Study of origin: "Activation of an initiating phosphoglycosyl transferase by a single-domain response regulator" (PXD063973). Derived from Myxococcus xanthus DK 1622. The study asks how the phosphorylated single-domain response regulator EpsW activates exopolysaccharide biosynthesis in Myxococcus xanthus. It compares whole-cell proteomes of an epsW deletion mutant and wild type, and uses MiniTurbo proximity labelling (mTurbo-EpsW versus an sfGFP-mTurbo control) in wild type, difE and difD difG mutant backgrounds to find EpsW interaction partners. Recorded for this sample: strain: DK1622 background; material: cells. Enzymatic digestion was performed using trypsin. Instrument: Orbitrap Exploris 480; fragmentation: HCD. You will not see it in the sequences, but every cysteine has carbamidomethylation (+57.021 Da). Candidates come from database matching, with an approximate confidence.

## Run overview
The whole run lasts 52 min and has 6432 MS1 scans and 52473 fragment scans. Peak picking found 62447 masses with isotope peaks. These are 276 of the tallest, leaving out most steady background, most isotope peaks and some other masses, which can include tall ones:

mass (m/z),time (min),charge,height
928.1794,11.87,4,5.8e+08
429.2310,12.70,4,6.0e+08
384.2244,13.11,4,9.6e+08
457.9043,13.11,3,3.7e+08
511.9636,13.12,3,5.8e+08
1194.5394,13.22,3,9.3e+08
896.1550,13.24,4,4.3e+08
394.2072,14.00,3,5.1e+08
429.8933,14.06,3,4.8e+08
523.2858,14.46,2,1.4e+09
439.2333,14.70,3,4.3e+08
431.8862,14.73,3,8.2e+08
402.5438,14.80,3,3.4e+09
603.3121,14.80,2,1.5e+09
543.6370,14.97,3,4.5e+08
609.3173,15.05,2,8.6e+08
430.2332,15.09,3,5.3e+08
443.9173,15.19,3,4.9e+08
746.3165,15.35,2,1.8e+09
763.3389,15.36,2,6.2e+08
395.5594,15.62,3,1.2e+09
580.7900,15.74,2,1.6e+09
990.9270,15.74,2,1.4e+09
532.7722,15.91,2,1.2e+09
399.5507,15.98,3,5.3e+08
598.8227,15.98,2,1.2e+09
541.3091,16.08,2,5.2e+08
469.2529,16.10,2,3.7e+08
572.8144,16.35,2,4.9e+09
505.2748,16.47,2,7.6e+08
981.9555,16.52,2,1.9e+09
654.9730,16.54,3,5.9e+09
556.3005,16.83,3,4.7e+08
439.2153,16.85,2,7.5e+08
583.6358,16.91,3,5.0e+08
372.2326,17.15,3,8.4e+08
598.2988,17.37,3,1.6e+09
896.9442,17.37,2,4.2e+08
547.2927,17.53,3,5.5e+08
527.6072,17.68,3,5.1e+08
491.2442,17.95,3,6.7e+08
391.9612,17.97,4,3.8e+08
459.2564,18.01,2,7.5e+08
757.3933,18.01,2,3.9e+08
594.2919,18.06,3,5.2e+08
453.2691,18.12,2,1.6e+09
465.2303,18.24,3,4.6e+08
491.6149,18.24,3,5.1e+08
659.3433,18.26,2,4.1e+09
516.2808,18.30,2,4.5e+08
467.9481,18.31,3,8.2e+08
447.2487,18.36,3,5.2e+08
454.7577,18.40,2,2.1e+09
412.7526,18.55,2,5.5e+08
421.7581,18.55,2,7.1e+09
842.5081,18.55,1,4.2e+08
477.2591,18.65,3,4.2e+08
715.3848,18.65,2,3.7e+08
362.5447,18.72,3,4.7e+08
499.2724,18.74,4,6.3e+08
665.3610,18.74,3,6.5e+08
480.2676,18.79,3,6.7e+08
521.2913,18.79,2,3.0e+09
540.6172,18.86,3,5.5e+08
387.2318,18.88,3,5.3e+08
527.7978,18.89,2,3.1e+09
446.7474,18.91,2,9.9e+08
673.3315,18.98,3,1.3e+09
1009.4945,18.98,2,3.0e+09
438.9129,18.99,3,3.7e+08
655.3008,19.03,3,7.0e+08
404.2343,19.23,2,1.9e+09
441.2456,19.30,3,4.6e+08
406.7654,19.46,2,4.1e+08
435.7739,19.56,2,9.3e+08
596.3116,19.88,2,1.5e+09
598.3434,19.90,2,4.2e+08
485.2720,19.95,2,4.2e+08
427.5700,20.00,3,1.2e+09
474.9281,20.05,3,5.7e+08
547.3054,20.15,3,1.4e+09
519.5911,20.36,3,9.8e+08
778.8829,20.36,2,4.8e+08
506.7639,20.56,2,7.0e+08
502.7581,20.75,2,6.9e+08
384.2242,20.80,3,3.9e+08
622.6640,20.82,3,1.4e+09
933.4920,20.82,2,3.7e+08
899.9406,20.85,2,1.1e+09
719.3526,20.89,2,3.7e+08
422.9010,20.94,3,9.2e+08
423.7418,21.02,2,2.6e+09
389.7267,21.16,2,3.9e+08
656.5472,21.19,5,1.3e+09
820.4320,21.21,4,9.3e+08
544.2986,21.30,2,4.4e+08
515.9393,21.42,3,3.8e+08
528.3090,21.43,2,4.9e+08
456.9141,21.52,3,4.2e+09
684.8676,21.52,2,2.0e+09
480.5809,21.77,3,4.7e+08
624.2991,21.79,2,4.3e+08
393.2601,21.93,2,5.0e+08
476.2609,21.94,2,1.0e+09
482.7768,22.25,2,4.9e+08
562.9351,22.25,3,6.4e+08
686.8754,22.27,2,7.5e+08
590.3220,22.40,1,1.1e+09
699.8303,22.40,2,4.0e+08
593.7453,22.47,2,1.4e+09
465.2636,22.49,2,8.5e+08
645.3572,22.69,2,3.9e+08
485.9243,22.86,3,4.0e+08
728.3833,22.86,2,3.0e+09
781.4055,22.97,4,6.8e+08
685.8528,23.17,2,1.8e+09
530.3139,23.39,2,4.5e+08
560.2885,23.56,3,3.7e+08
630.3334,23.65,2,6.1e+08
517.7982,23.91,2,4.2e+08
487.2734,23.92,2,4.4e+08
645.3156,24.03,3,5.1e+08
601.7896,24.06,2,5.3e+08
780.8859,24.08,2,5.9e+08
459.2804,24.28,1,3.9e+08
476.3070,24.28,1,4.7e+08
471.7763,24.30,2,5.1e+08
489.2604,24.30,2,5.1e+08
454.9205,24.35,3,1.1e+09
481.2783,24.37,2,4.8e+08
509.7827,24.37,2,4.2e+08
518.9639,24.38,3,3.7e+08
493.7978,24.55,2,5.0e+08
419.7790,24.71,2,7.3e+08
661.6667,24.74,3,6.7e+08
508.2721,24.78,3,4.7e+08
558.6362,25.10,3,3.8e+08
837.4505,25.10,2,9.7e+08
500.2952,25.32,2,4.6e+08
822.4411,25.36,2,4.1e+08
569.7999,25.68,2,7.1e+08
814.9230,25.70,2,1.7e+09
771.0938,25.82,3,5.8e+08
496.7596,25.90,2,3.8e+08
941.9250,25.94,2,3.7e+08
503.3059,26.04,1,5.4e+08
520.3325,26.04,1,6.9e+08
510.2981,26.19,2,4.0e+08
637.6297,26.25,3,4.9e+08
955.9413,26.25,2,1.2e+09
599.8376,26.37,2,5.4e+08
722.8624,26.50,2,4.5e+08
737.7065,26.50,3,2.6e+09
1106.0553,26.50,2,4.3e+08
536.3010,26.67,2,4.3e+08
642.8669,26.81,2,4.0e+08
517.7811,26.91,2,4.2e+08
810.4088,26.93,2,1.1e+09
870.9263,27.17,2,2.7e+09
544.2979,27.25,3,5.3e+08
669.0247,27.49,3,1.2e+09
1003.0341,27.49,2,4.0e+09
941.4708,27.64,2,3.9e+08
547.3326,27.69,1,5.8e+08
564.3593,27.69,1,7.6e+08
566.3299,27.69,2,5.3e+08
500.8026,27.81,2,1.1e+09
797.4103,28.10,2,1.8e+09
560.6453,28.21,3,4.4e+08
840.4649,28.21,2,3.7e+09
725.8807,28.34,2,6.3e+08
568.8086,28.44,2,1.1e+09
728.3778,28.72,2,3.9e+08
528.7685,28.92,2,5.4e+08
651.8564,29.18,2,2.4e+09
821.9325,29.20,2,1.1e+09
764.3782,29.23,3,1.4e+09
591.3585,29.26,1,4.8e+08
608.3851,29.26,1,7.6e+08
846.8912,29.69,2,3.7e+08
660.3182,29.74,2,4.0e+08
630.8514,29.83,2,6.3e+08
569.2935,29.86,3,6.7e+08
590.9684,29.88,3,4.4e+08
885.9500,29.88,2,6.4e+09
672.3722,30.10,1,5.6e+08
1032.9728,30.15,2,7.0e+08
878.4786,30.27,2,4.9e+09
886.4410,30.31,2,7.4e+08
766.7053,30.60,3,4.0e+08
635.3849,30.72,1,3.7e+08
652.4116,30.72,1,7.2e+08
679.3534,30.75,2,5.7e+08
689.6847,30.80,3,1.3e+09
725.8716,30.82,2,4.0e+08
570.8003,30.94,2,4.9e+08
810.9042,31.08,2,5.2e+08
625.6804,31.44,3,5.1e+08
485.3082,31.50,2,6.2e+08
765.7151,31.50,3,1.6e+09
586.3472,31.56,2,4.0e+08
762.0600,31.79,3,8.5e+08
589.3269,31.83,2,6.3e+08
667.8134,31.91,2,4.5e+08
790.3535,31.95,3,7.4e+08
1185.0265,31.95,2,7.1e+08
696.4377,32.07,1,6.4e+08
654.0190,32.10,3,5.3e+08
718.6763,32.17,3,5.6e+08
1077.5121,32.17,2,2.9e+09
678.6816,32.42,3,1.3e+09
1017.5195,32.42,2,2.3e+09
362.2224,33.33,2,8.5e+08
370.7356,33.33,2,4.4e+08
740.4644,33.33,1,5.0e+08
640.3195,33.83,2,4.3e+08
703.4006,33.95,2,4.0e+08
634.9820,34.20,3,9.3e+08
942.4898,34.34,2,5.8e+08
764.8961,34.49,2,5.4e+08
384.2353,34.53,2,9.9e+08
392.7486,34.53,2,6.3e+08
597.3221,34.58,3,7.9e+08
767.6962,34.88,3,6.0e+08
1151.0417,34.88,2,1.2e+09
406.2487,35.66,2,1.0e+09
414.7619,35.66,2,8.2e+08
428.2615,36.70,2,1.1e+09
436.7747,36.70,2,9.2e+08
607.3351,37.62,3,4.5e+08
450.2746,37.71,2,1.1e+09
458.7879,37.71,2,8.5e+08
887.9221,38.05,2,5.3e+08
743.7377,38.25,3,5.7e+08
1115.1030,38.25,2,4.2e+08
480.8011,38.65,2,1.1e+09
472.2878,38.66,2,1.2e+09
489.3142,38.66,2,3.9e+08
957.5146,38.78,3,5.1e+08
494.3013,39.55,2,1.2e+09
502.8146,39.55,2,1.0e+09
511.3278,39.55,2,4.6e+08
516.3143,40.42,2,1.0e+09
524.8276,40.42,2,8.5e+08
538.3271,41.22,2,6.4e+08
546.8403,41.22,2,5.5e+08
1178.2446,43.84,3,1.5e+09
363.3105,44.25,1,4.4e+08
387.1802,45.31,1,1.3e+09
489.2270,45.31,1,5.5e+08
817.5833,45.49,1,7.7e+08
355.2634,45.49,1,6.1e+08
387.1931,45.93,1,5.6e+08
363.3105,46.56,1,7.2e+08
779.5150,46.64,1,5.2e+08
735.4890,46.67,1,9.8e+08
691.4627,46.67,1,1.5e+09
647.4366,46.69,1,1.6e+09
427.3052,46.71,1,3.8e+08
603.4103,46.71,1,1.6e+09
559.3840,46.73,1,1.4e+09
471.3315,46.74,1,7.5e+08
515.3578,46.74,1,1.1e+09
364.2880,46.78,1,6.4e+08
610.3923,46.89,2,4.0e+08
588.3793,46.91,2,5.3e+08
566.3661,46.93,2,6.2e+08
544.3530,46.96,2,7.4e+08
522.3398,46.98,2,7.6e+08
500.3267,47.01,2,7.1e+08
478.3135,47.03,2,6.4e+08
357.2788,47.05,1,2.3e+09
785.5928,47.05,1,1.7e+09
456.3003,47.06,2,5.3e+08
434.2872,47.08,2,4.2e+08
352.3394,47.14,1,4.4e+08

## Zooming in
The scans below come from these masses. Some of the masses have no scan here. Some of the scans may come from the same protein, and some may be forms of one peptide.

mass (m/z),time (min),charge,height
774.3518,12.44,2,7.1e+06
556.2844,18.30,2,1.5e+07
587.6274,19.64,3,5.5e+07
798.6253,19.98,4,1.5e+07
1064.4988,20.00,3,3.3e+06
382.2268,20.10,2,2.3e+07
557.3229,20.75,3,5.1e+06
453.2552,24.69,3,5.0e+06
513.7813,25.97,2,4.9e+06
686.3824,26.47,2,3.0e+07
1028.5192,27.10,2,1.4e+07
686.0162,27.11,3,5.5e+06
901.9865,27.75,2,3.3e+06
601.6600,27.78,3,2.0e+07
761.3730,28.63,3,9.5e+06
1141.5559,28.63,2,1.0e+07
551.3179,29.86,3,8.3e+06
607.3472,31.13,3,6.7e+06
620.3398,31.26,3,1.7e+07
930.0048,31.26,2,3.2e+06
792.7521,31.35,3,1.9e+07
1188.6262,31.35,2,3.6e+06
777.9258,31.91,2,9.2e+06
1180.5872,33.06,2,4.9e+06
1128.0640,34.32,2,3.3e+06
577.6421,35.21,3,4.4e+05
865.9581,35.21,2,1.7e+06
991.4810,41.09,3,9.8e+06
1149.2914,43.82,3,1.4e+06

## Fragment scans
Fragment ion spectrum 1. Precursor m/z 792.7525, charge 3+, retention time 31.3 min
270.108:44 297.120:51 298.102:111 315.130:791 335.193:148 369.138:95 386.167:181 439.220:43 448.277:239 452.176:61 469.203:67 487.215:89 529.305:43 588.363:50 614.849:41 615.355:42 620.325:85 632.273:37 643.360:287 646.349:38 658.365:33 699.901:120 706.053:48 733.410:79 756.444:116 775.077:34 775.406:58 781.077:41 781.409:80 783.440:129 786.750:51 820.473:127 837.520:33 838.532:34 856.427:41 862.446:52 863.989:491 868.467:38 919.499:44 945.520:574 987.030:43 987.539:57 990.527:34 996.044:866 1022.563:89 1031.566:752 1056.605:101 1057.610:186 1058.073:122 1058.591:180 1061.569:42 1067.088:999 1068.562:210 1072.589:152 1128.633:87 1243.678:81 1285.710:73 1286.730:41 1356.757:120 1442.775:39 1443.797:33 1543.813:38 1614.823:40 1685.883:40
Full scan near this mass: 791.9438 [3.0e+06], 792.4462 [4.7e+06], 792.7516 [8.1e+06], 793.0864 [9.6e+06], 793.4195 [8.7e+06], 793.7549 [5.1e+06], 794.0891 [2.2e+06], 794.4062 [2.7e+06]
Fragment matches: 297.120 is b3-H2O | 298.102 is b3-NH3 | 315.130 is b3 | 335.193 is y3 | 369.138 is b4-NH3 | 386.167 is b4 | 448.277 is y4 | 469.203 is b5-H2O | 487.215 is b5 | 614.849 is y11++ | 615.355 is y11++ iso1 | 620.325 is y6 | 632.273 is b6-H2O | 643.360 is y12++ | 699.901 is y13++ | 733.410 is y7 | 756.444 is y14++ | 786.750 is precursor-H2O+++ | 820.473 is y15++ | 862.446 is y8 | 863.989 is y16++ | 945.520 is y17++ | 987.030 is y18-H2O++ | 987.539 is y18-NH3++ | 996.044 is y18++ | 1022.563 is y19-H2O++ | 1031.566 is y19++ | 1058.073 is y20-H2O++ | 1067.088 is y20++ | 1072.589 is y10 | 1285.710 is y12
Likeliest peptide: DQAATYSQLLGRPIEIGDISTK (prob. 99%)

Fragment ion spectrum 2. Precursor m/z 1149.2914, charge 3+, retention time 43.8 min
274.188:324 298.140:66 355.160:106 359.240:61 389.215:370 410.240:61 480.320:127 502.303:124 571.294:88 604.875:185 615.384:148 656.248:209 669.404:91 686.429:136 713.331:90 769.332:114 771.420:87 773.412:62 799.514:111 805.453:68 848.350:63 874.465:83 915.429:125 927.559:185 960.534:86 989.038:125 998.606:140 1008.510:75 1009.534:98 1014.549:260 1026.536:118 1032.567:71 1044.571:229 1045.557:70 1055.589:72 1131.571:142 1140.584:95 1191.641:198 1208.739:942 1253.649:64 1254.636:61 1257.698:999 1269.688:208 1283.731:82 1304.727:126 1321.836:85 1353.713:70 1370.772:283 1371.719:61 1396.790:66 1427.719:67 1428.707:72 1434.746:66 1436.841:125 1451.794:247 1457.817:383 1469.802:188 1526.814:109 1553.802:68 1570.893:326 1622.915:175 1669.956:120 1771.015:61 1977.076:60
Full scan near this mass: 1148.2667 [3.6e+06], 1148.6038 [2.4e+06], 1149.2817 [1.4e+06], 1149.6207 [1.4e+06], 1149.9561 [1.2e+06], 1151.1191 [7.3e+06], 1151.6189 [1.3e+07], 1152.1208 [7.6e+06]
Fragment matches: 274.188 is y2 | 298.140 is int. PAE | 355.160 is int. GPAE | 389.215 is y3 | 410.240 is int. PLAQ | 502.303 is y4 | 604.875 is y11++ | 615.384 is y5 | 669.404 is y6-NH3 | 686.429 is y6 | 799.514 is y7 | 927.559 is y8 | 960.534 is y18++ | 989.038 is y19++ | 998.606 is y9 | 1208.739 is y11 | 1269.688 is b12 | 1321.836 is y12 | 1353.713 is b13-NH3 | 1436.841 is y13 | 1451.794 is b14-H2O | 1469.802 is b14 | 1526.814 is b15 | 1622.915 is y15 | 1977.076 is y19
Likeliest peptide: LFPTIGAQVENVTVGPAEGEDLPLAQLALIDVR (prob. 90%)

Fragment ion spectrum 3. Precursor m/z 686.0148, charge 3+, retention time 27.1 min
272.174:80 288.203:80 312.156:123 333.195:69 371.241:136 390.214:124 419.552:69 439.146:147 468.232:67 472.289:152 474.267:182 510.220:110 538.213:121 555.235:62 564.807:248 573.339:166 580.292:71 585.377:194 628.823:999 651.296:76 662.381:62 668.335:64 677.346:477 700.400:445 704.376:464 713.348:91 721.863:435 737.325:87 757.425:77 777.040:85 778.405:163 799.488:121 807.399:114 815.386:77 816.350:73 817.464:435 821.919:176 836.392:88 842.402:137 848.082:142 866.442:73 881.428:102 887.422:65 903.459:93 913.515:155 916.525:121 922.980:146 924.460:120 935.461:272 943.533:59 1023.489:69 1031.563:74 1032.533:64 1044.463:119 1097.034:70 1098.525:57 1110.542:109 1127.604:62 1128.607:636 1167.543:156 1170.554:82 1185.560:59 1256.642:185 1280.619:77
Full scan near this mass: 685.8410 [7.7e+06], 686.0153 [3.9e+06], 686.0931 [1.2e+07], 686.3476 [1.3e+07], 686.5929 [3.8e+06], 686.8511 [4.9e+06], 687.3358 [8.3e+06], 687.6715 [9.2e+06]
Fragment matches: 371.241 is y3 | 472.289 is y4 | 585.377 is y5 | 700.400 is y6 | 816.350 is b9 | 913.515 is y8 | 1044.463 is b11 | 1127.604 is y10
Likeliest peptide: GSGTQDAQAIDVNVDLTPVR (prob. 90%)

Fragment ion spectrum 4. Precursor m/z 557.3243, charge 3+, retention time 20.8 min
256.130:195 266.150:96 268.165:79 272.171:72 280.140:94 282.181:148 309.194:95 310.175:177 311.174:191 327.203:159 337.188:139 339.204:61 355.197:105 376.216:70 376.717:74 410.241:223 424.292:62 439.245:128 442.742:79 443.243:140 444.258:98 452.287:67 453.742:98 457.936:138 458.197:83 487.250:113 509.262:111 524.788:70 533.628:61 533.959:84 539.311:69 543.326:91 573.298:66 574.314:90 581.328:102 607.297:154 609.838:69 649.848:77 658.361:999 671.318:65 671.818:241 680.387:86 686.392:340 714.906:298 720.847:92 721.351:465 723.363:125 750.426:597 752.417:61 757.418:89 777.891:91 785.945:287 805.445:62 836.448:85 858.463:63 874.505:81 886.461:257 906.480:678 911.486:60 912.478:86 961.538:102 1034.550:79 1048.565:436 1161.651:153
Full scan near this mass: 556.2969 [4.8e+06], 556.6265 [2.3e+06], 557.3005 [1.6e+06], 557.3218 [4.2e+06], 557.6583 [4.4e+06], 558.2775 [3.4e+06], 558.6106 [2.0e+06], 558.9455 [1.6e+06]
Fragment matches: 268.165 is int. GPL | 339.204 is int. AGPL | 524.788 is y10++ | 581.328 is y11++ | 686.392 is y13++ | 714.906 is y14++ | 750.426 is y15++ | 785.945 is y16++ | 874.505 is y8 | 961.538 is y9 | 1048.565 is y10 | 1161.651 is y11
Likeliest peptide: VAAGPLLSSSGKDIQVK (prob. 90%)
Likely also present: APSVPALQPEHSAIPR, 3+, precursor 557.30. Ions: 256.130 is b3 | 272.171 is y2 | 355.197 is b4 | 543.326 is y5 | 680.387 is y6 | 906.480 is y8

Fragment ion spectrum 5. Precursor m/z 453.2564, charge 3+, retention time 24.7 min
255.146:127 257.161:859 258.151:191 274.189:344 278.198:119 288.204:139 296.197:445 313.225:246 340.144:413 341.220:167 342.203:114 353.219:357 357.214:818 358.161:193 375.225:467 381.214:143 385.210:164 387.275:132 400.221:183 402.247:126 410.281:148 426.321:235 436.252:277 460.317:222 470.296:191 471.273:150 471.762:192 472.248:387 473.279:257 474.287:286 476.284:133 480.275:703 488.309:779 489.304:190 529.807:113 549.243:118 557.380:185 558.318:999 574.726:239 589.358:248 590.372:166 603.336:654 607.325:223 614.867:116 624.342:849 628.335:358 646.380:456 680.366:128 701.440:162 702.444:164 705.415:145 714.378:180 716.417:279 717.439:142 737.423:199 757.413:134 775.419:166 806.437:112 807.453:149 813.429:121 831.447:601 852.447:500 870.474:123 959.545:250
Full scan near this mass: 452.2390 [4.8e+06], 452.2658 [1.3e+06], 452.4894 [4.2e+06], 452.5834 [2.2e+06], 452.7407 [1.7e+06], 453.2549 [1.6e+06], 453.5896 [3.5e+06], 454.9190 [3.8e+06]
Fragment matches: 342.203 is int. LDI | 357.214 is y3-H2O | 358.161 is int. DIE | 375.225 is y3 | 381.214 is b4-H2O | 400.221 is int. GVKD | 470.296 is y4-H2O | 471.762 is y8-NH3++ | 480.275 is y8++ | 488.309 is y4 | 529.807 is y9++ | 558.318 is y10++ | 603.336 is y5 | 614.867 is y11++ | 624.342 is b6-H2O | 716.417 is y6 | 737.423 is b7-H2O | 813.429 is y7-H2O | 831.447 is y7 | 852.447 is b8-H2O | 959.545 is y8
Likeliest peptide: ELGVKDLDIEVK (prob. 99%)

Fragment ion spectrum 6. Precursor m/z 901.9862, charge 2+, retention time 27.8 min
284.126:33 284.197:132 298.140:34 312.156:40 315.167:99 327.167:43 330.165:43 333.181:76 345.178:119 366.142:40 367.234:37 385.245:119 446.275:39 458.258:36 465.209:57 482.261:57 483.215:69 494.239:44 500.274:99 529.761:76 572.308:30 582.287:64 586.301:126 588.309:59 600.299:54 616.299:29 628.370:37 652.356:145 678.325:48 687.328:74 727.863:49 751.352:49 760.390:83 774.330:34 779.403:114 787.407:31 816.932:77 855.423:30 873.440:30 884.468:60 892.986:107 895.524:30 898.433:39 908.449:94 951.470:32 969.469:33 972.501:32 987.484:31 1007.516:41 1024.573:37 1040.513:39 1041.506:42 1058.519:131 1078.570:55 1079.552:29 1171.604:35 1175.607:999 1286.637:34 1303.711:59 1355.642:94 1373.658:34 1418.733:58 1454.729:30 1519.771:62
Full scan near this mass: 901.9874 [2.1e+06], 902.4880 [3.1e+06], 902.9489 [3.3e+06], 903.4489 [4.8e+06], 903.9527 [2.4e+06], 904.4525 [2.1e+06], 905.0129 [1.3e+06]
Fragment matches: 284.197 is b3 | 312.156 is int. LTD-H2O | 327.167 is int. TDK-H2O | 330.165 is int. LTD | 345.178 is int. TDK | 367.234 is b4-H2O | 385.245 is b4 | 446.275 is y4 | 482.261 is b5-H2O | 500.274 is b5 | 588.309 is y11++ | 628.370 is b6 | 652.356 is y12++ | 760.390 is y14++ | 779.403 is y7 | 816.932 is y15++ | 892.986 is precursor-H2O++ | 895.524 is b9 | 908.449 is y8 | 1007.516 is y9 | 1024.573 is b10 | 1078.570 is y10 | 1175.607 is y11 | 1303.711 is y12 | 1418.733 is y13 | 1519.771 is y14
Likeliest peptide: GLLTDKPAVEGFELTGR (prob. 99%)
Likely also present: EQGSVVTNTAAIDSVVGTG, 2+, precursor 902.95. Ions: 600.299 is b6 | 1058.519 is b11 | 1171.604 is b12 | 1373.658 is b14

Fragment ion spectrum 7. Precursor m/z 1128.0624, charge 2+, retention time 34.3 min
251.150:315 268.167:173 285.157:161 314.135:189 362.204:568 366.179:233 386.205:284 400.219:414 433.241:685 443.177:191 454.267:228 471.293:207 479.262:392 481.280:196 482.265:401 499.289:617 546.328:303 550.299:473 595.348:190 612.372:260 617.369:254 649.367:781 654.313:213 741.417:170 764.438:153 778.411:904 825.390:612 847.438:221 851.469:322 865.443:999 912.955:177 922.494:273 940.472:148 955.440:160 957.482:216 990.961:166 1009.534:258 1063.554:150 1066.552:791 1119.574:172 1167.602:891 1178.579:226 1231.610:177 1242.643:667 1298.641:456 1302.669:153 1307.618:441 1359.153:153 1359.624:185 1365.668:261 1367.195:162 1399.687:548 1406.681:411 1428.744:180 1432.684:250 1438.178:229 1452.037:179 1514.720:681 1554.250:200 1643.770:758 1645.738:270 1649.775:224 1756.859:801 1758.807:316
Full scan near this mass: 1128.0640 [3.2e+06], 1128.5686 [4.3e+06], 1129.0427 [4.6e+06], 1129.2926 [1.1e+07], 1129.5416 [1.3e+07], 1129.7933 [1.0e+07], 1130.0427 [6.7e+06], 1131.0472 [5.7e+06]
Fragment matches: 268.167 is b3-H2O | 285.157 is int. ANV | 362.204 is y4 | 386.205 is int. TANV | 400.219 is b4 | 433.241 is y5 | 471.293 is a5 | 481.280 is b5-H2O | 482.265 is b5-NH3 | 499.289 is b5 | 546.328 is y6 | 595.348 is b6-NH3 | 612.372 is b6 | 617.369 is y7 | 741.417 is b7 | 764.438 is y8 | 851.469 is y9 | 922.494 is y10 | 940.472 is b9-NH3 | 957.482 is b9 | 1009.534 is y11 | 1066.552 is y12 | 1167.602 is y13 | 1298.641 is y14 | 1399.687 is y15 | 1514.720 is y16 | 1643.770 is y17 | 1756.859 is y18
Likeliest peptide: LTANVLEDTMTGSASFALAGTGK (prob. 99%)

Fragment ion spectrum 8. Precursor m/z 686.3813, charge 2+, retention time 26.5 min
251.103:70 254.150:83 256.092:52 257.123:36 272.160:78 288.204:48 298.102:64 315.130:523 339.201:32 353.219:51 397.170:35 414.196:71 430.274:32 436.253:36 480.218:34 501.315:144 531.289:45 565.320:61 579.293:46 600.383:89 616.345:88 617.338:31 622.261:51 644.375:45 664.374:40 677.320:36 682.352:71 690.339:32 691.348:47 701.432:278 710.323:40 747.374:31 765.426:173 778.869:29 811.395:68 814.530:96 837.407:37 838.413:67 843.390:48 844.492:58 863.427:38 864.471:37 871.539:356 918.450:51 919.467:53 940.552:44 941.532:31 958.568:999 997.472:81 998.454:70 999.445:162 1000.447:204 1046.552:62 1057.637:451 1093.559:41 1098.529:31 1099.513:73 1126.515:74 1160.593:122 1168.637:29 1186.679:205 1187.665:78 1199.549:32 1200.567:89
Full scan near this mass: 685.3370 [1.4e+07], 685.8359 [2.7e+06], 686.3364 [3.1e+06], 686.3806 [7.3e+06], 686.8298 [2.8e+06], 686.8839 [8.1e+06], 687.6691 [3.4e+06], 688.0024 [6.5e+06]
Fragment matches: 254.150 is int. GLT-H2O | 272.160 is int. GLT | 298.102 is b3-NH3 | 315.130 is b3 | 397.170 is b4-NH3 | 414.196 is b4 | 501.315 is y4 | 600.383 is y5 | 701.432 is y6 | 871.539 is y8 | 940.552 is y9-H2O | 958.568 is y9 | 1057.637 is y10 | 1186.679 is y11
Likeliest peptide: NAEVSGLTVNLVR (prob. 99%)
Likely also present: VLNSDSILQIDR, 2+, precursor 686.87. Ions: 531.289 is y4 | 644.375 is y5 | 844.492 is y7 | 1046.552 is y9 | 1160.593 is y10

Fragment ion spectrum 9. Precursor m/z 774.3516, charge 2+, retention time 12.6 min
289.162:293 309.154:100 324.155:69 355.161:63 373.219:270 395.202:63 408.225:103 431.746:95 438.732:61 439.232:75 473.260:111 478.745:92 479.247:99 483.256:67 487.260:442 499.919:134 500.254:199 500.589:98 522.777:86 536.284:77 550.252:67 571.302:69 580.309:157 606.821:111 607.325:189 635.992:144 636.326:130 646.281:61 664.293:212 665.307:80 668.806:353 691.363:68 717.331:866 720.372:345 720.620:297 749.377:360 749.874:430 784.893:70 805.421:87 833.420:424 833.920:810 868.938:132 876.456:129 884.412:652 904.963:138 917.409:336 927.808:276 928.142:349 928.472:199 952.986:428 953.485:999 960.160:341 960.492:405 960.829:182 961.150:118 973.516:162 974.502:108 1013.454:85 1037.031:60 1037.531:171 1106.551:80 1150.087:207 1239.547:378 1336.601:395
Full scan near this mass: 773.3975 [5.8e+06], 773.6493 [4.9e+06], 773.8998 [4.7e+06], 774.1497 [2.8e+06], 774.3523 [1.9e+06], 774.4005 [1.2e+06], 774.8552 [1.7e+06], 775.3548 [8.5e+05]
Fragment matches: 309.154 is b4 | 324.155 is int. PPE | 373.219 is y3 | 550.252 is int. PPPEE | 646.281 is b7-H2O | 664.293 is b7 | 668.806 is y12++ | 717.331 is y13++ | 884.412 is y8 | 1013.454 is y9 | 1239.547 is y11 | 1336.601 is y12
Likeliest peptide: GGPPPEEPPSDDPTR (prob. 90%)

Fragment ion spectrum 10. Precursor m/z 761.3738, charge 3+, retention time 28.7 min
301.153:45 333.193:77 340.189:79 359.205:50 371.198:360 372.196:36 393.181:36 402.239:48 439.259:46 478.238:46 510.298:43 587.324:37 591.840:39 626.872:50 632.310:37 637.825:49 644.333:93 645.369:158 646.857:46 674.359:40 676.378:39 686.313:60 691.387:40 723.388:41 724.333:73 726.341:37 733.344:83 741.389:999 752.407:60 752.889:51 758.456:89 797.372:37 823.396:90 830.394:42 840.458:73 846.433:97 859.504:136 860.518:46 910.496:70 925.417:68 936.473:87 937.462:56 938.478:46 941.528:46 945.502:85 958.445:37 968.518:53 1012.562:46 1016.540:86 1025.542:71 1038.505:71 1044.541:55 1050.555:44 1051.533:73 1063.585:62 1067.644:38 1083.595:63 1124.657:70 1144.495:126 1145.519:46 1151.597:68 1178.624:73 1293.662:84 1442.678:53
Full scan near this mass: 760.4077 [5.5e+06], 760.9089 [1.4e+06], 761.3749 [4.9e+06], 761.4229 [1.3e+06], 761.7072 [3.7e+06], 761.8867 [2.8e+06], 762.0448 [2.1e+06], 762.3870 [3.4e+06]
Fragment matches: 371.198 is y8++ | 402.239 is y4 | 587.324 is y6 | 644.333 is y7 | 723.388 is y8-H2O | 741.389 is y8 | 840.458 is y9 | 958.445 is b9 | 968.518 is y11 | 1025.542 is y12 | 1144.495 is b11 | 1442.678 is b15
Likeliest peptide: AGTLDADWQADLGGAVPGGQGPTK (prob. 90%)

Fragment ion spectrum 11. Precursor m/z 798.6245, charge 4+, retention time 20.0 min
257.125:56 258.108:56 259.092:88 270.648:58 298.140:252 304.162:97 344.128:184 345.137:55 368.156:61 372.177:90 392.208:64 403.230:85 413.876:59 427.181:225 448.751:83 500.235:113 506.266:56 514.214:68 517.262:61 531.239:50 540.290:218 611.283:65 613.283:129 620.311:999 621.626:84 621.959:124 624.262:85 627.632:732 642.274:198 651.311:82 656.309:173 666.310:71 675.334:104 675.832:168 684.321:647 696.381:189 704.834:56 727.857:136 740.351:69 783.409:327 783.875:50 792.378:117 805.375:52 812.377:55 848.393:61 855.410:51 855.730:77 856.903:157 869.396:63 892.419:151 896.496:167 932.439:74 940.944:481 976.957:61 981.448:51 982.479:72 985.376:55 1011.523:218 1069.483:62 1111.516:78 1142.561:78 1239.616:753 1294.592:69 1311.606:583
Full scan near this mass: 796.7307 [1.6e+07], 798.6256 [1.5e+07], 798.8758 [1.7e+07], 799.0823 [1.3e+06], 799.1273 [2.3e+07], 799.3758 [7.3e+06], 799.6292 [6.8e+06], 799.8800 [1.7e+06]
Fragment matches: 257.125 is int. QQ | 258.108 is int. EQ | 259.092 is int. EE | 270.648 is y4++ | 298.140 is int. EAP | 304.162 is y2 | 344.128 is int. PMD | 372.177 is b3 | 392.208 is y7++ | 403.230 is y3 | 413.876 is y11+++ | 427.181 is int. EEAP | 448.751 is y8++ | 500.235 is b4 | 506.266 is y9++ | 514.214 is int. PAEES | 540.290 is y4 | 613.283 is int. PKEEE | 620.311 is y11++ | 627.632 is y17+++ | 642.274 is int. PAEESQ | 651.311 is y18+++ | 656.309 is b11++ | 675.334 is y12-H2O++ | 675.832 is y12-NH3++ | 684.321 is int. PKEEEA | 696.381 is y6 | 704.834 is b12++ | 727.857 is y13++ | 740.351 is b13++ | 783.409 is y7 | 792.378 is y14++ | 848.393 is y15-NH3++ | 855.410 is y23+++ | 856.903 is y15++ | 869.396 is b15++ | 892.419 is y16++ | 896.496 is y8 | 932.439 is y17-NH3++ | 940.944 is y17++ | 982.479 is b8 | 1011.523 is y9 | 1142.561 is y10 | 1239.616 is y11 | 1294.592 is b11-NH3 | 1311.606 is b11
Likeliest peptide: LEEQQPKEEEAPAEESQPMDLSGVHVER (prob. 99%)

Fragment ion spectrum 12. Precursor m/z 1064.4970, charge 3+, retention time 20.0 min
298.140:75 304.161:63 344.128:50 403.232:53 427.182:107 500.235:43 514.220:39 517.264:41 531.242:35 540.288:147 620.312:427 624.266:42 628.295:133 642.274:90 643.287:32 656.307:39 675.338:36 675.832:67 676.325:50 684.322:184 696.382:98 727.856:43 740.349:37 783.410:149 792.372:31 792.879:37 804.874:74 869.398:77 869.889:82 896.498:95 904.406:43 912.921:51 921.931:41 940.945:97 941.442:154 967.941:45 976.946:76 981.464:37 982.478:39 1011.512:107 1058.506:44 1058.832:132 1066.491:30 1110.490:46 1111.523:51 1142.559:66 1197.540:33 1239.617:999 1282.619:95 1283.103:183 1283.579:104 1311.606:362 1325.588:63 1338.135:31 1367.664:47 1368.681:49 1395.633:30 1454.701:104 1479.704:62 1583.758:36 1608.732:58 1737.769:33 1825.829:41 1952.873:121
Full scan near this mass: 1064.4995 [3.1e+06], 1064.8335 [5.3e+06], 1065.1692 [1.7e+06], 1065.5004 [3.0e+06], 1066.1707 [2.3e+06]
The same neutral mass as scan 11, at another charge and at about the same time. The peaks in common include that scan's y8, y9, y10, y11, y11++, y13++, y14++ and y17++.
Fragment matches: 298.140 is int. EAP | 304.161 is y2 | 344.128 is int. PMD | 403.232 is y3 | 427.182 is int. EEAP | 500.235 is b4 | 540.288 is y4 | 620.312 is y11++ | 628.295 is b5 | 642.274 is int. PAEESQ | 656.307 is b11++ | 675.338 is y12-H2O++ | 675.832 is y12-NH3++ | 684.322 is int. PKEEEA | 696.382 is y6 | 727.856 is y13++ | 740.349 is b13++ | 783.410 is y7 | 792.372 is y14++ | 792.879 is y14++ iso1 | 804.874 is b14++ | 869.398 is b15++ | 896.498 is y8 | 904.406 is b16-NH3++ | 912.921 is b16++ | 940.945 is y17++ | 941.442 is y17++ iso1 | 967.941 is b17-H2O++ | 976.946 is b17++ | 982.478 is b8 | 1011.512 is y9 | 1058.506 is precursor-H2O+++ | 1058.832 is precursor-NH3+++ | 1111.523 is b9 | 1142.559 is y10 | 1239.617 is y11 | 1282.619 is y23++ | 1311.606 is b11 | 1338.135 is y24-NH3++ | 1367.664 is y12 | 1454.701 is y13 | 1479.704 is b13 | 1583.758 is y14 | 1608.732 is b14 | 1737.769 is b15 | 1952.873 is b17
Likeliest peptide: LEEQQPKEEEAPAEESQPMDLSGVHVER (prob. 99%)

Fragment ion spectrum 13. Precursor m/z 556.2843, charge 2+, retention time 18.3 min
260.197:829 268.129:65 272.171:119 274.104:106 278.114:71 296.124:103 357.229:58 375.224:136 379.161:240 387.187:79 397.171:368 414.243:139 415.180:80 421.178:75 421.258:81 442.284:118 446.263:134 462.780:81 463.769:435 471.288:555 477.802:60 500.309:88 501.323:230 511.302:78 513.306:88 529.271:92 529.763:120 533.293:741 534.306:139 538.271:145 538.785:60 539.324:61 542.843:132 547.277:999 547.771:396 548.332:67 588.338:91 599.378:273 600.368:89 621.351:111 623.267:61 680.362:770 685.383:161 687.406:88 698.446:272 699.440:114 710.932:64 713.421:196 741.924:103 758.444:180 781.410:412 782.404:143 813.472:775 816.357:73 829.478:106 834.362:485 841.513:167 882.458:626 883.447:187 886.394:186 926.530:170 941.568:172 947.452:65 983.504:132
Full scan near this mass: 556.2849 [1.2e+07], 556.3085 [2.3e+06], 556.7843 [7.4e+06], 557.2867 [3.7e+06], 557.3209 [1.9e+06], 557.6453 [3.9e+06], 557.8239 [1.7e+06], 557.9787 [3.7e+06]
Fragment matches: 260.197 is y2 | 274.104 is int. SAD | 375.224 is y3 | 387.187 is int. SADL | 415.180 is b4-NH3 | 446.263 is y4 | 533.293 is y5 | 547.277 is precursor-H2O++ | 547.771 is precursor-NH3++ | 680.362 is y6 | 781.410 is y7 | 834.362 is b8-H2O | 882.458 is y8 | 947.452 is b9-H2O | 983.504 is y9
Likeliest peptide: QTTTFSADLK (prob. 99%)

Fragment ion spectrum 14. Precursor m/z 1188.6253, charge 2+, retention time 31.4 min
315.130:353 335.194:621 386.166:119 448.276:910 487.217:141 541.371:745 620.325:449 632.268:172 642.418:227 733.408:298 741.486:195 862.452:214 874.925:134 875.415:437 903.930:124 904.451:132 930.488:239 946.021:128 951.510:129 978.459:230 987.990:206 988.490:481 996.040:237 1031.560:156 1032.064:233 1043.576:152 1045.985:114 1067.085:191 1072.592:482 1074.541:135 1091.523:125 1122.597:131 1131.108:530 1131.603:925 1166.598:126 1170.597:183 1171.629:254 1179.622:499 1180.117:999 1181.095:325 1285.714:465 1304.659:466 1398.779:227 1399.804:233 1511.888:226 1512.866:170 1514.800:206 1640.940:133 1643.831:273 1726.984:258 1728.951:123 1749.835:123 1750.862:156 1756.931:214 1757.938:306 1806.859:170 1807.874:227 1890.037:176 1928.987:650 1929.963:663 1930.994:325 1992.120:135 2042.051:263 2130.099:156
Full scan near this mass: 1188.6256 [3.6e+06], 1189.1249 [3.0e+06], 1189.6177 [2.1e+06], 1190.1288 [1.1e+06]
Same neutral mass as scan 1, in a different charge state and at about the same time. Recurring here: scan 1's y6, y7, y8, y10, y12, y18++, y19++ and y20++.
Fragment matches: 315.130 is b3 | 335.194 is y3 | 386.166 is b4 | 448.276 is y4 | 487.217 is b5 | 620.325 is y6 | 632.268 is b6-H2O | 733.408 is y7 | 862.452 is y8 | 978.459 is b9 | 996.040 is y18++ | 1031.560 is y19++ | 1032.064 is y19++ iso1 | 1067.085 is y20++ | 1072.592 is y10 | 1091.523 is b10 | 1122.597 is y21-NH3++ | 1131.108 is y21++ | 1131.603 is y21++ iso1 | 1179.622 is precursor-H2O++ | 1180.117 is precursor-NH3++ | 1285.714 is y12 | 1304.659 is b12 | 1398.779 is y13 | 1511.888 is y14 | 1514.800 is b14 | 1643.831 is b15 | 1726.984 is y16 | 1756.931 is b16 | 1757.938 is b16 iso1 | 1890.037 is y17 | 1928.987 is b18 | 2042.051 is b19
Likeliest peptide: DQAATYSQLLGRPIEIGDISTK (prob. 99%)

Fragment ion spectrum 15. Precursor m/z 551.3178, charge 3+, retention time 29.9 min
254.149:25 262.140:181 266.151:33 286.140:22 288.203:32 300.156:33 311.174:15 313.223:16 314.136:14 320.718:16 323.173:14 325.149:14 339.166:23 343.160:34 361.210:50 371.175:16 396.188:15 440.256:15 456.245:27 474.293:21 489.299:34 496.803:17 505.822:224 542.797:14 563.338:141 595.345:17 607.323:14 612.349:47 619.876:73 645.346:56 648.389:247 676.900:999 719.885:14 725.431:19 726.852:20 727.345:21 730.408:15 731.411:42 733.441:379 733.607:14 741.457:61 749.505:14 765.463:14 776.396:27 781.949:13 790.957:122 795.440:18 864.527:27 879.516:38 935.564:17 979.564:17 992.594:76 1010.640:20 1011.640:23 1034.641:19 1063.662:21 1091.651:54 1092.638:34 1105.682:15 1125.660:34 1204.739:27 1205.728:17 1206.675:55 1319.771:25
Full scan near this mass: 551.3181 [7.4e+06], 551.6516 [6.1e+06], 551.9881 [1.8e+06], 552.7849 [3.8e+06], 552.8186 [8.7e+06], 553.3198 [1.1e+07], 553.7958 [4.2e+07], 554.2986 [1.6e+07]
Fragment matches: 262.140 is y2 | 286.140 is int. DLG | 300.156 is b3 | 339.166 is b4-H2O | 343.160 is int. DLGG | 361.210 is y3 | 396.188 is b5-H2O | 456.245 is b9++ | 474.293 is y4 | 489.299 is y14+++ | 505.822 is y9++ | 563.338 is y10++ | 595.345 is int. PGLLVD | 619.876 is y11++ | 648.389 is y12++ | 676.900 is y13++ | 733.441 is y14++ | 741.457 is y7 | 781.949 is y15-H2O++ | 790.957 is y15++ | 1010.640 is y9 | 1011.640 is y9 iso1 | 1125.660 is y10
Likeliest peptide: ADLGGIDLRPGLLVDK (prob. 99%)

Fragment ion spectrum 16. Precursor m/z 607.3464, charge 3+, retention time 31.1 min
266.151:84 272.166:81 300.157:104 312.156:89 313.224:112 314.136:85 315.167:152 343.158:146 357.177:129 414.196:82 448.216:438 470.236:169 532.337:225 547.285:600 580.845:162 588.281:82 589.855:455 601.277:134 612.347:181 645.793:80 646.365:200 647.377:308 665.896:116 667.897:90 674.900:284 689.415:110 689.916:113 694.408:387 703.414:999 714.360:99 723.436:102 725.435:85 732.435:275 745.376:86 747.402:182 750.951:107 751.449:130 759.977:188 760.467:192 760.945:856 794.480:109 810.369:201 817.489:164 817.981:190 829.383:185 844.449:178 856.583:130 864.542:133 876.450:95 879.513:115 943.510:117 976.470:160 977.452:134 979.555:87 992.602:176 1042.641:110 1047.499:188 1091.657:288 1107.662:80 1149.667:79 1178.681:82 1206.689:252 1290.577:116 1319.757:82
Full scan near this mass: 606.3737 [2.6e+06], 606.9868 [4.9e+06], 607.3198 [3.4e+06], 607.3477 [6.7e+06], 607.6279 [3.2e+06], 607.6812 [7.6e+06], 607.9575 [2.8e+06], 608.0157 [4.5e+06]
Relative to scan 15, the neutral mass is about 168.09 Da heavier. The peaks in common include that scan's b3. Shifted by that mass, divided by the ion's charge: that scan's y9++ to 589.855 (y11++ here), y10++ to 647.377 (y12++ here), y12++ to 732.435 (y14++ here), y13++ to 760.945 (y15++ here), y14++ to 817.489 (y16++ here).
Fragment matches: 272.166 is a3 | 300.157 is b3 | 315.167 is int. DKA | 357.177 is b4 | 414.196 is b5 | 589.855 is y11++ | 646.365 is b13++ | 647.377 is y12++ | 723.436 is y14-H2O++ | 732.435 is y14++ | 760.945 is y15++ | 794.480 is y8-H2O | 817.489 is y16++
Likeliest peptide: ADLGGIDLRPGLLVDKAP (prob. 90%)

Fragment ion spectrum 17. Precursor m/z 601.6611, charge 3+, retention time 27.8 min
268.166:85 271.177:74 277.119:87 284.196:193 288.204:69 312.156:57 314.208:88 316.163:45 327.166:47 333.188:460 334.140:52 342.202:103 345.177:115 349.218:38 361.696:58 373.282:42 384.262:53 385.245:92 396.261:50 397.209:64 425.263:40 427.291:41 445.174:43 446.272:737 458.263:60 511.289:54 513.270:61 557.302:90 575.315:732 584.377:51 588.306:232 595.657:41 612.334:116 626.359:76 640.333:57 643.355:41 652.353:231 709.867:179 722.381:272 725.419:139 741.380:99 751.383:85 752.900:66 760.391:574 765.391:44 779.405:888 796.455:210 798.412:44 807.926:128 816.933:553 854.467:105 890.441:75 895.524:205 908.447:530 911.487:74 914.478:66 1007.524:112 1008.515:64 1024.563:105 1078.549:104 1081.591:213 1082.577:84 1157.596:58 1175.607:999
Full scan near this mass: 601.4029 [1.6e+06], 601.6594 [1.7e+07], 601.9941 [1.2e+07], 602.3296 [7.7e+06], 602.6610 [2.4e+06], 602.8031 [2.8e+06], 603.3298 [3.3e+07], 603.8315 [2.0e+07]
The same neutral mass as scan 6, in a different charge state and at about the same time. Shared peaks include that scan's y8, y9, y10, y11, y11++, y12++, y14++ and y15++.
Fragment matches: 268.166 is int. PAV | 277.119 is int. FE | 284.196 is b3 | 316.163 is y3-NH3 | 327.166 is int. TDK-H2O | 333.188 is y3 | 334.140 is int. EGF | 345.177 is int. TDK | 361.696 is y6++ | 385.245 is b4 | 396.261 is int. KPAV | 397.209 is int. PAVE | 446.272 is y4 | 458.263 is int. LTDK | 557.302 is y5-H2O | 575.315 is y5 | 588.306 is y11++ | 595.657 is precursor-H2O+++ | 643.355 is y12-H2O++ | 652.353 is y12++ | 709.867 is y13++ | 722.381 is y6 | 725.419 is b7 | 751.383 is y14-H2O++ | 760.391 is y14++ | 779.405 is y7 | 796.455 is b8 | 807.926 is y15-H2O++ | 816.933 is y15++ | 890.441 is y8-H2O | 895.524 is b9 | 908.447 is y8 | 1007.524 is y9 | 1024.563 is b10 | 1078.549 is y10 | 1081.591 is b11 | 1157.596 is y11-H2O | 1175.607 is y11
Likeliest peptide: GLLTDKPAVEGFELTGR (prob. 99%)

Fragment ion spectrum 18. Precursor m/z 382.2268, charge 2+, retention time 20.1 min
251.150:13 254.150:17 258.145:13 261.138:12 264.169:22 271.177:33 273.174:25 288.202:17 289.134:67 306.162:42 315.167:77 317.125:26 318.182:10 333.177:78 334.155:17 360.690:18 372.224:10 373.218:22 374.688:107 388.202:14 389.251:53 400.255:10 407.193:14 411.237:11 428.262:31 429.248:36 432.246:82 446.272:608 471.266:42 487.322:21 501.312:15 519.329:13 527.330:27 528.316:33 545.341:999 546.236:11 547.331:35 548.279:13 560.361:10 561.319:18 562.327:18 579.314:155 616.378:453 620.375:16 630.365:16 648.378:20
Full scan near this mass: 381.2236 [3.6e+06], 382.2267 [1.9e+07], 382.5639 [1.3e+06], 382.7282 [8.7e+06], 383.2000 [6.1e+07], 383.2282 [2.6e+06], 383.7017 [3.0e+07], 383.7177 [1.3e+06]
Fragment matches: 258.145 is int. VGT | 264.169 is y5-H2O++ | 271.177 is y2-NH3 | 273.174 is y5++ | 288.202 is y2 | 318.182 is b3 | 372.224 is y3-NH3 | 373.218 is precursor-H2O++ | 389.251 is y3 | 428.262 is y4-H2O | 429.248 is y4-NH3 | 446.272 is y4 | 527.330 is y5-H2O | 528.316 is y5-NH3 | 545.341 is y5 | 616.378 is y6
Likeliest peptide: FAVGTLR (prob. 99%)

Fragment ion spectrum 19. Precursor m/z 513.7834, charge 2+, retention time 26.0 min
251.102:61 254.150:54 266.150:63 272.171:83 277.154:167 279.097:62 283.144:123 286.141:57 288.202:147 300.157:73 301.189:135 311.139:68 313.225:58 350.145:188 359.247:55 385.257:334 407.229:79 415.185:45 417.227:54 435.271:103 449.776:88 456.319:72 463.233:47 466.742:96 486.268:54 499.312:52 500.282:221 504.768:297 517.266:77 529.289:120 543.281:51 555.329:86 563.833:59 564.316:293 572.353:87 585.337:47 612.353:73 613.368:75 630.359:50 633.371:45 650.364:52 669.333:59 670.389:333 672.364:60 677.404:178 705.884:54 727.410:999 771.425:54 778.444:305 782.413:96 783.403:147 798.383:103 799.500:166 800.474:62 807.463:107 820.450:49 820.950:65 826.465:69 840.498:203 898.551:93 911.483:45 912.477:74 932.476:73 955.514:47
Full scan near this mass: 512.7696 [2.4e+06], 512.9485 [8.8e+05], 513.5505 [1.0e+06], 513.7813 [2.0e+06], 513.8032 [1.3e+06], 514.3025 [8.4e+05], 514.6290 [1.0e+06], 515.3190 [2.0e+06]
Compared with scan 15, this peptide measures about 625.38 Da lighter. Shared peaks include scan 15's b3. Moved by the same mass: that scan's y9 to 385.257 (y3 here), y10 to 500.282 (y4 here).
Fragment matches: 272.171 is y2 | 286.141 is int. DLG | 300.157 is b3 | 385.257 is y3 | 500.282 is y4 | 504.768 is precursor-H2O++ | 613.368 is y5 | 670.389 is y6 | 727.410 is y7 | 840.498 is y8 | 911.483 is b9 | 955.514 is y9
Likeliest peptide: ADLGGIDLRP (prob. 99%)

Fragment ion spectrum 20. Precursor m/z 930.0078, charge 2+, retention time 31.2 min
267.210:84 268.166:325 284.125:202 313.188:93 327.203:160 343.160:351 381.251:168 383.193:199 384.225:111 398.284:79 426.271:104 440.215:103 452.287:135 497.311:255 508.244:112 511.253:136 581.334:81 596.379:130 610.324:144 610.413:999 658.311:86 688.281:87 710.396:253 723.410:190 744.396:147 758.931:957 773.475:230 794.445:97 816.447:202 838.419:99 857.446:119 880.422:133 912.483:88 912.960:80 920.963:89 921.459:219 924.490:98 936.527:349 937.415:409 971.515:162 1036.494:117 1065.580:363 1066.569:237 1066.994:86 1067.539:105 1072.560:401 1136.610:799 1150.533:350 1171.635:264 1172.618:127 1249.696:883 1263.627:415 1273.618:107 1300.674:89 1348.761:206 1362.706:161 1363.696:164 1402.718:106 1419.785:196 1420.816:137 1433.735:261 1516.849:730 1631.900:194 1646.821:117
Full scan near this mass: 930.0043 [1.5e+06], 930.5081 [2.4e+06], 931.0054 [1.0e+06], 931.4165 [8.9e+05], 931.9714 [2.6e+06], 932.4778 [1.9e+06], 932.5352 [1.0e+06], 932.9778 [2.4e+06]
Fragment matches: 268.166 is int. PAV | 284.125 is int. DPA | 343.160 is b3 | 381.251 is int. PAVL | 383.193 is int. DPAV | 440.215 is b4 | 452.287 is int. PAVLA | 511.253 is b5 | 581.334 is int. PAVLAE | 610.324 is b6 | 610.413 is y5 | 710.396 is y12++ | 723.410 is b7 | 758.931 is y13++ | 773.475 is y6 | 794.445 is b8 | 816.447 is y14++ | 936.527 is y7 | 1065.580 is y8 | 1136.610 is y9 | 1249.696 is y10 | 1348.761 is y11 | 1419.785 is y12 | 1516.849 is y13 | 1631.900 is y14
Likeliest peptide: NLDPAVLAEYYPPLRK (prob. 99%)

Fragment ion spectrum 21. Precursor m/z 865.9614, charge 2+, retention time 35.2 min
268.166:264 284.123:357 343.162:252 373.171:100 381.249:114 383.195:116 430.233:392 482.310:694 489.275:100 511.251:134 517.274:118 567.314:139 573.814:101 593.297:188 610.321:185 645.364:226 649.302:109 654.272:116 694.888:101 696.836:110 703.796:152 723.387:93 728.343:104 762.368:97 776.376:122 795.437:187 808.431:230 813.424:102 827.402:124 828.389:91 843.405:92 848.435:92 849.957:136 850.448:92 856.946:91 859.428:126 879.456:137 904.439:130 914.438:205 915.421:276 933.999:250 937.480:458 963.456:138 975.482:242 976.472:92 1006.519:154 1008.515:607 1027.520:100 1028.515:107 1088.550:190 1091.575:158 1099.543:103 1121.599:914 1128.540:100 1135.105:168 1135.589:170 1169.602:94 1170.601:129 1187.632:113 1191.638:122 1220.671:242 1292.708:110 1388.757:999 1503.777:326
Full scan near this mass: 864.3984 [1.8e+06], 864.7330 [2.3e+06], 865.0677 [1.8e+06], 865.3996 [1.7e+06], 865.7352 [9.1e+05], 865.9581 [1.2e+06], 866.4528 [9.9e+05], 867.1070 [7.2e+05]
Against scan 20, the neutral mass is about 128.09 Da lighter. Recurring here: that scan's b3, b5 and b6. Moved by the same mass: scan 20's y5 to 482.310 (y4 here), y7 to 808.431 (y6 here), y8 to 937.480 (y7 here), y9 to 1008.515 (y8 here), y10 to 1121.599 (y9 here).
Fragment matches: 268.166 is int. PAV | 284.123 is int. DPA | 343.162 is b3 | 381.249 is int. PAVL | 383.195 is int. DPAV | 482.310 is y4 | 511.251 is b5 | 593.297 is b6-NH3 | 610.321 is b6 | 645.364 is y5 | 694.888 is y12++ | 808.431 is y6 | 856.946 is precursor-H2O++ | 937.480 is y7 | 1008.515 is y8 | 1121.599 is y9 | 1220.671 is y10 | 1388.757 is y12 | 1503.777 is y13
Likeliest peptide: NLDPAVLAEYYPPLR (prob. 99%)

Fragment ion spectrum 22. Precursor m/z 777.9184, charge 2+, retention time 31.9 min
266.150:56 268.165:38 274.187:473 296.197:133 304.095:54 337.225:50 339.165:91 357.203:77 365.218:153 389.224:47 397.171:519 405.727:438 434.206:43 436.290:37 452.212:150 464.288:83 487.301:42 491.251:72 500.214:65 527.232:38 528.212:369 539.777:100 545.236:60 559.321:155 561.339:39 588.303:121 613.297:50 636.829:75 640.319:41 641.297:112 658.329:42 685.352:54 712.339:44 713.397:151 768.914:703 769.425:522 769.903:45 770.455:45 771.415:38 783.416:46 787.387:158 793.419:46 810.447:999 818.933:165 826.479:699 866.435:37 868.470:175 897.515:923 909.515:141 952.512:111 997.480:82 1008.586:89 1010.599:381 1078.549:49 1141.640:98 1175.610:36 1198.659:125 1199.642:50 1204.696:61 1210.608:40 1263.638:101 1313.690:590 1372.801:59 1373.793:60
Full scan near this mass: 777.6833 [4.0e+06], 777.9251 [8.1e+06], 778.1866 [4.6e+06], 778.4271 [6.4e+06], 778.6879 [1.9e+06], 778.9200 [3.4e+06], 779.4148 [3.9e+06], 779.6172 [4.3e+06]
Fragment matches: 268.165 is int. GPI | 274.187 is y2 | 304.095 is int. N[Deamidated]GM | 339.165 is b3-H2O | 397.171 is b4-NH3 | 527.232 is b5-H2O | 528.212 is b5-NH3 | 545.236 is b5 | 559.321 is y5 | 641.297 is b6-NH3 | 658.329 is b6 | 712.339 is b7-NH3 | 768.914 is precursor-H2O++ | 826.479 is y8 | 897.515 is y9 | 1010.599 is y10 | 1141.640 is y11 | 1198.659 is y12 | 1263.638 is b13-H2O | 1313.690 is y13
Likeliest peptide: QLN[Deamidated]GMIAGPIGLDVR (prob. 98%)

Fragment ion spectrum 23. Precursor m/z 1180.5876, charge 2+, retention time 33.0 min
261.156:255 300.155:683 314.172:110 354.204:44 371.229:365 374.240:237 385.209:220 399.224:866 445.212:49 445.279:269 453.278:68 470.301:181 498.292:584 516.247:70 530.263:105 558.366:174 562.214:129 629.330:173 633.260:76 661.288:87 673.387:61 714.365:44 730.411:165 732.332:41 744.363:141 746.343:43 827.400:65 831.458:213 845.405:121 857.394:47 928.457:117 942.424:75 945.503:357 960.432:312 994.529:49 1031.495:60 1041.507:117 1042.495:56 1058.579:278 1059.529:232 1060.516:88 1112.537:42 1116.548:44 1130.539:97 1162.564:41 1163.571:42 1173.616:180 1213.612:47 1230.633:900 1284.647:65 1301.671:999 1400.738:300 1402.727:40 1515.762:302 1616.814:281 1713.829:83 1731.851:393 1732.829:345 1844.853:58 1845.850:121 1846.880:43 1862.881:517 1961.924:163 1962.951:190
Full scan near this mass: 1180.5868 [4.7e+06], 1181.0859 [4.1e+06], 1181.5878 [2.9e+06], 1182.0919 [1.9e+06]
Fragment matches: 261.156 is y2 | 300.155 is b3 | 314.172 is int. DVV | 371.229 is a4 | 374.240 is y3 | 399.224 is b4 | 445.212 is int. DVVM | 445.279 is y4 | 470.301 is a5 | 498.292 is b5 | 558.366 is y5 | 629.330 is b6 | 673.387 is y6 | 730.411 is y7 | 744.363 is b7 | 827.400 is b8-H2O | 831.458 is y8 | 845.405 is b8 | 942.424 is b9-H2O | 945.503 is y9 | 960.432 is b9 | 1058.579 is y10 | 1112.537 is b11-H2O | 1130.539 is b11 | 1173.616 is y11 | 1213.612 is y12-NH3 | 1230.633 is y12 | 1284.647 is y13-NH3 | 1301.671 is y13 | 1400.738 is y14 | 1515.762 is y15 | 1616.814 is y16 | 1713.829 is y17-H2O | 1731.851 is y17 | 1844.853 is y18-H2O | 1845.850 is y18-NH3 | 1862.881 is y18 | 1961.924 is y19
Likeliest peptide: ALDVVMDTDVAGDINTGDLALNK (prob. 99%)

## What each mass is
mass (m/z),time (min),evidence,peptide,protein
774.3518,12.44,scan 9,GGPPPEEPPSDDPTR,AsmA family protein (Q1DFV8)
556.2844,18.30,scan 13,QTTTFSADLK,AsmA family protein (Q1DFV8)
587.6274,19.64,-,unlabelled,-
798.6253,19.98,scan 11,LEEQQPKEEEAPAEESQPMDLSGVHVER,AsmA family protein (Q1DFV8)
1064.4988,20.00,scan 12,LEEQQPKEEEAPAEESQPMDLSGVHVER,AsmA family protein (Q1DFV8)
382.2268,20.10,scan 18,FAVGTLR,AsmA family protein (Q1DFV8)
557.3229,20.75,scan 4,VAAGPLLSSSGKDIQVK,AsmA family protein (Q1DFV8)
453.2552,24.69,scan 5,ELGVKDLDIEVK,AsmA family protein (Q1DFV8)
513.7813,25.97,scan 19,ADLGGIDLRP,AsmA family protein (Q1DFV8)
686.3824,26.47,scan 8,NAEVSGLTVNLVR,AsmA family protein (Q1DFV8)
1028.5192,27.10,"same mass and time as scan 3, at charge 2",GSGTQDAQAIDVNVDLTPVR,AsmA family protein (Q1DFV8)
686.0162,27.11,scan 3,GSGTQDAQAIDVNVDLTPVR,AsmA family protein (Q1DFV8)
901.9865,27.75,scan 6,GLLTDKPAVEGFELTGR,AsmA family protein (Q1DFV8)
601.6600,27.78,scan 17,GLLTDKPAVEGFELTGR,AsmA family protein (Q1DFV8)
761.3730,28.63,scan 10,AGTLDADWQADLGGAVPGGQGPTK,AsmA family protein (Q1DFV8)
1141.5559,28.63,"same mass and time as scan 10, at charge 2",AGTLDADWQADLGGAVPGGQGPTK,AsmA family protein (Q1DFV8)
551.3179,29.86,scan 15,ADLGGIDLRPGLLVDK,AsmA family protein (Q1DFV8)
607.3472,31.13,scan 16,ADLGGIDLRPGLLVDKAP,AsmA family protein (Q1DFV8)
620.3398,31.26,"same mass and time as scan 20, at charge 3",NLDPAVLAEYYPPLRK,AsmA family protein (Q1DFV8)
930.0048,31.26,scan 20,NLDPAVLAEYYPPLRK,AsmA family protein (Q1DFV8)
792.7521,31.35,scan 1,DQAATYSQLLGRPIEIGDISTK,AsmA family protein (Q1DFV8)
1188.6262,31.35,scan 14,DQAATYSQLLGRPIEIGDISTK,AsmA family protein (Q1DFV8)
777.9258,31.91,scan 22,QLN[Deamidated]GMIAGPIGLDVR,AsmA family protein (Q1DFV8)
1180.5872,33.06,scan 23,ALDVVMDTDVAGDINTGDLALNK,AsmA family protein (Q1DFV8)
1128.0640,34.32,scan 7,LTANVLEDTMTGSASFALAGTGK,AsmA family protein (Q1DFV8)
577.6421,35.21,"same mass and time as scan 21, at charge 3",NLDPAVLAEYYPPLR,AsmA family protein (Q1DFV8)
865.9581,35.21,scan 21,NLDPAVLAEYYPPLR,AsmA family protein (Q1DFV8)
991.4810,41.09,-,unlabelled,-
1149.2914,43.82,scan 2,LFPTIGAQVENVTVGPAEGEDLPLAQLALIDVR,AsmA family protein (Q1DFV8)

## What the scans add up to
- Scans 1, 2, 3, 4, 5, 6, 7, 8, 9, 10, 11, 12, 13, 14, 15, 16, 17, 18, 19, 20, 21, 22 and 23: 20 peptides of AsmA family protein (MXAN_0182, Q1DFV8). These scans cover residues 44-128, 143-170, 191-202, 269-292, 312-334, 352-419, 456-473, 500-522, 524-533, 553-567 and 577-583 of its 900 residues.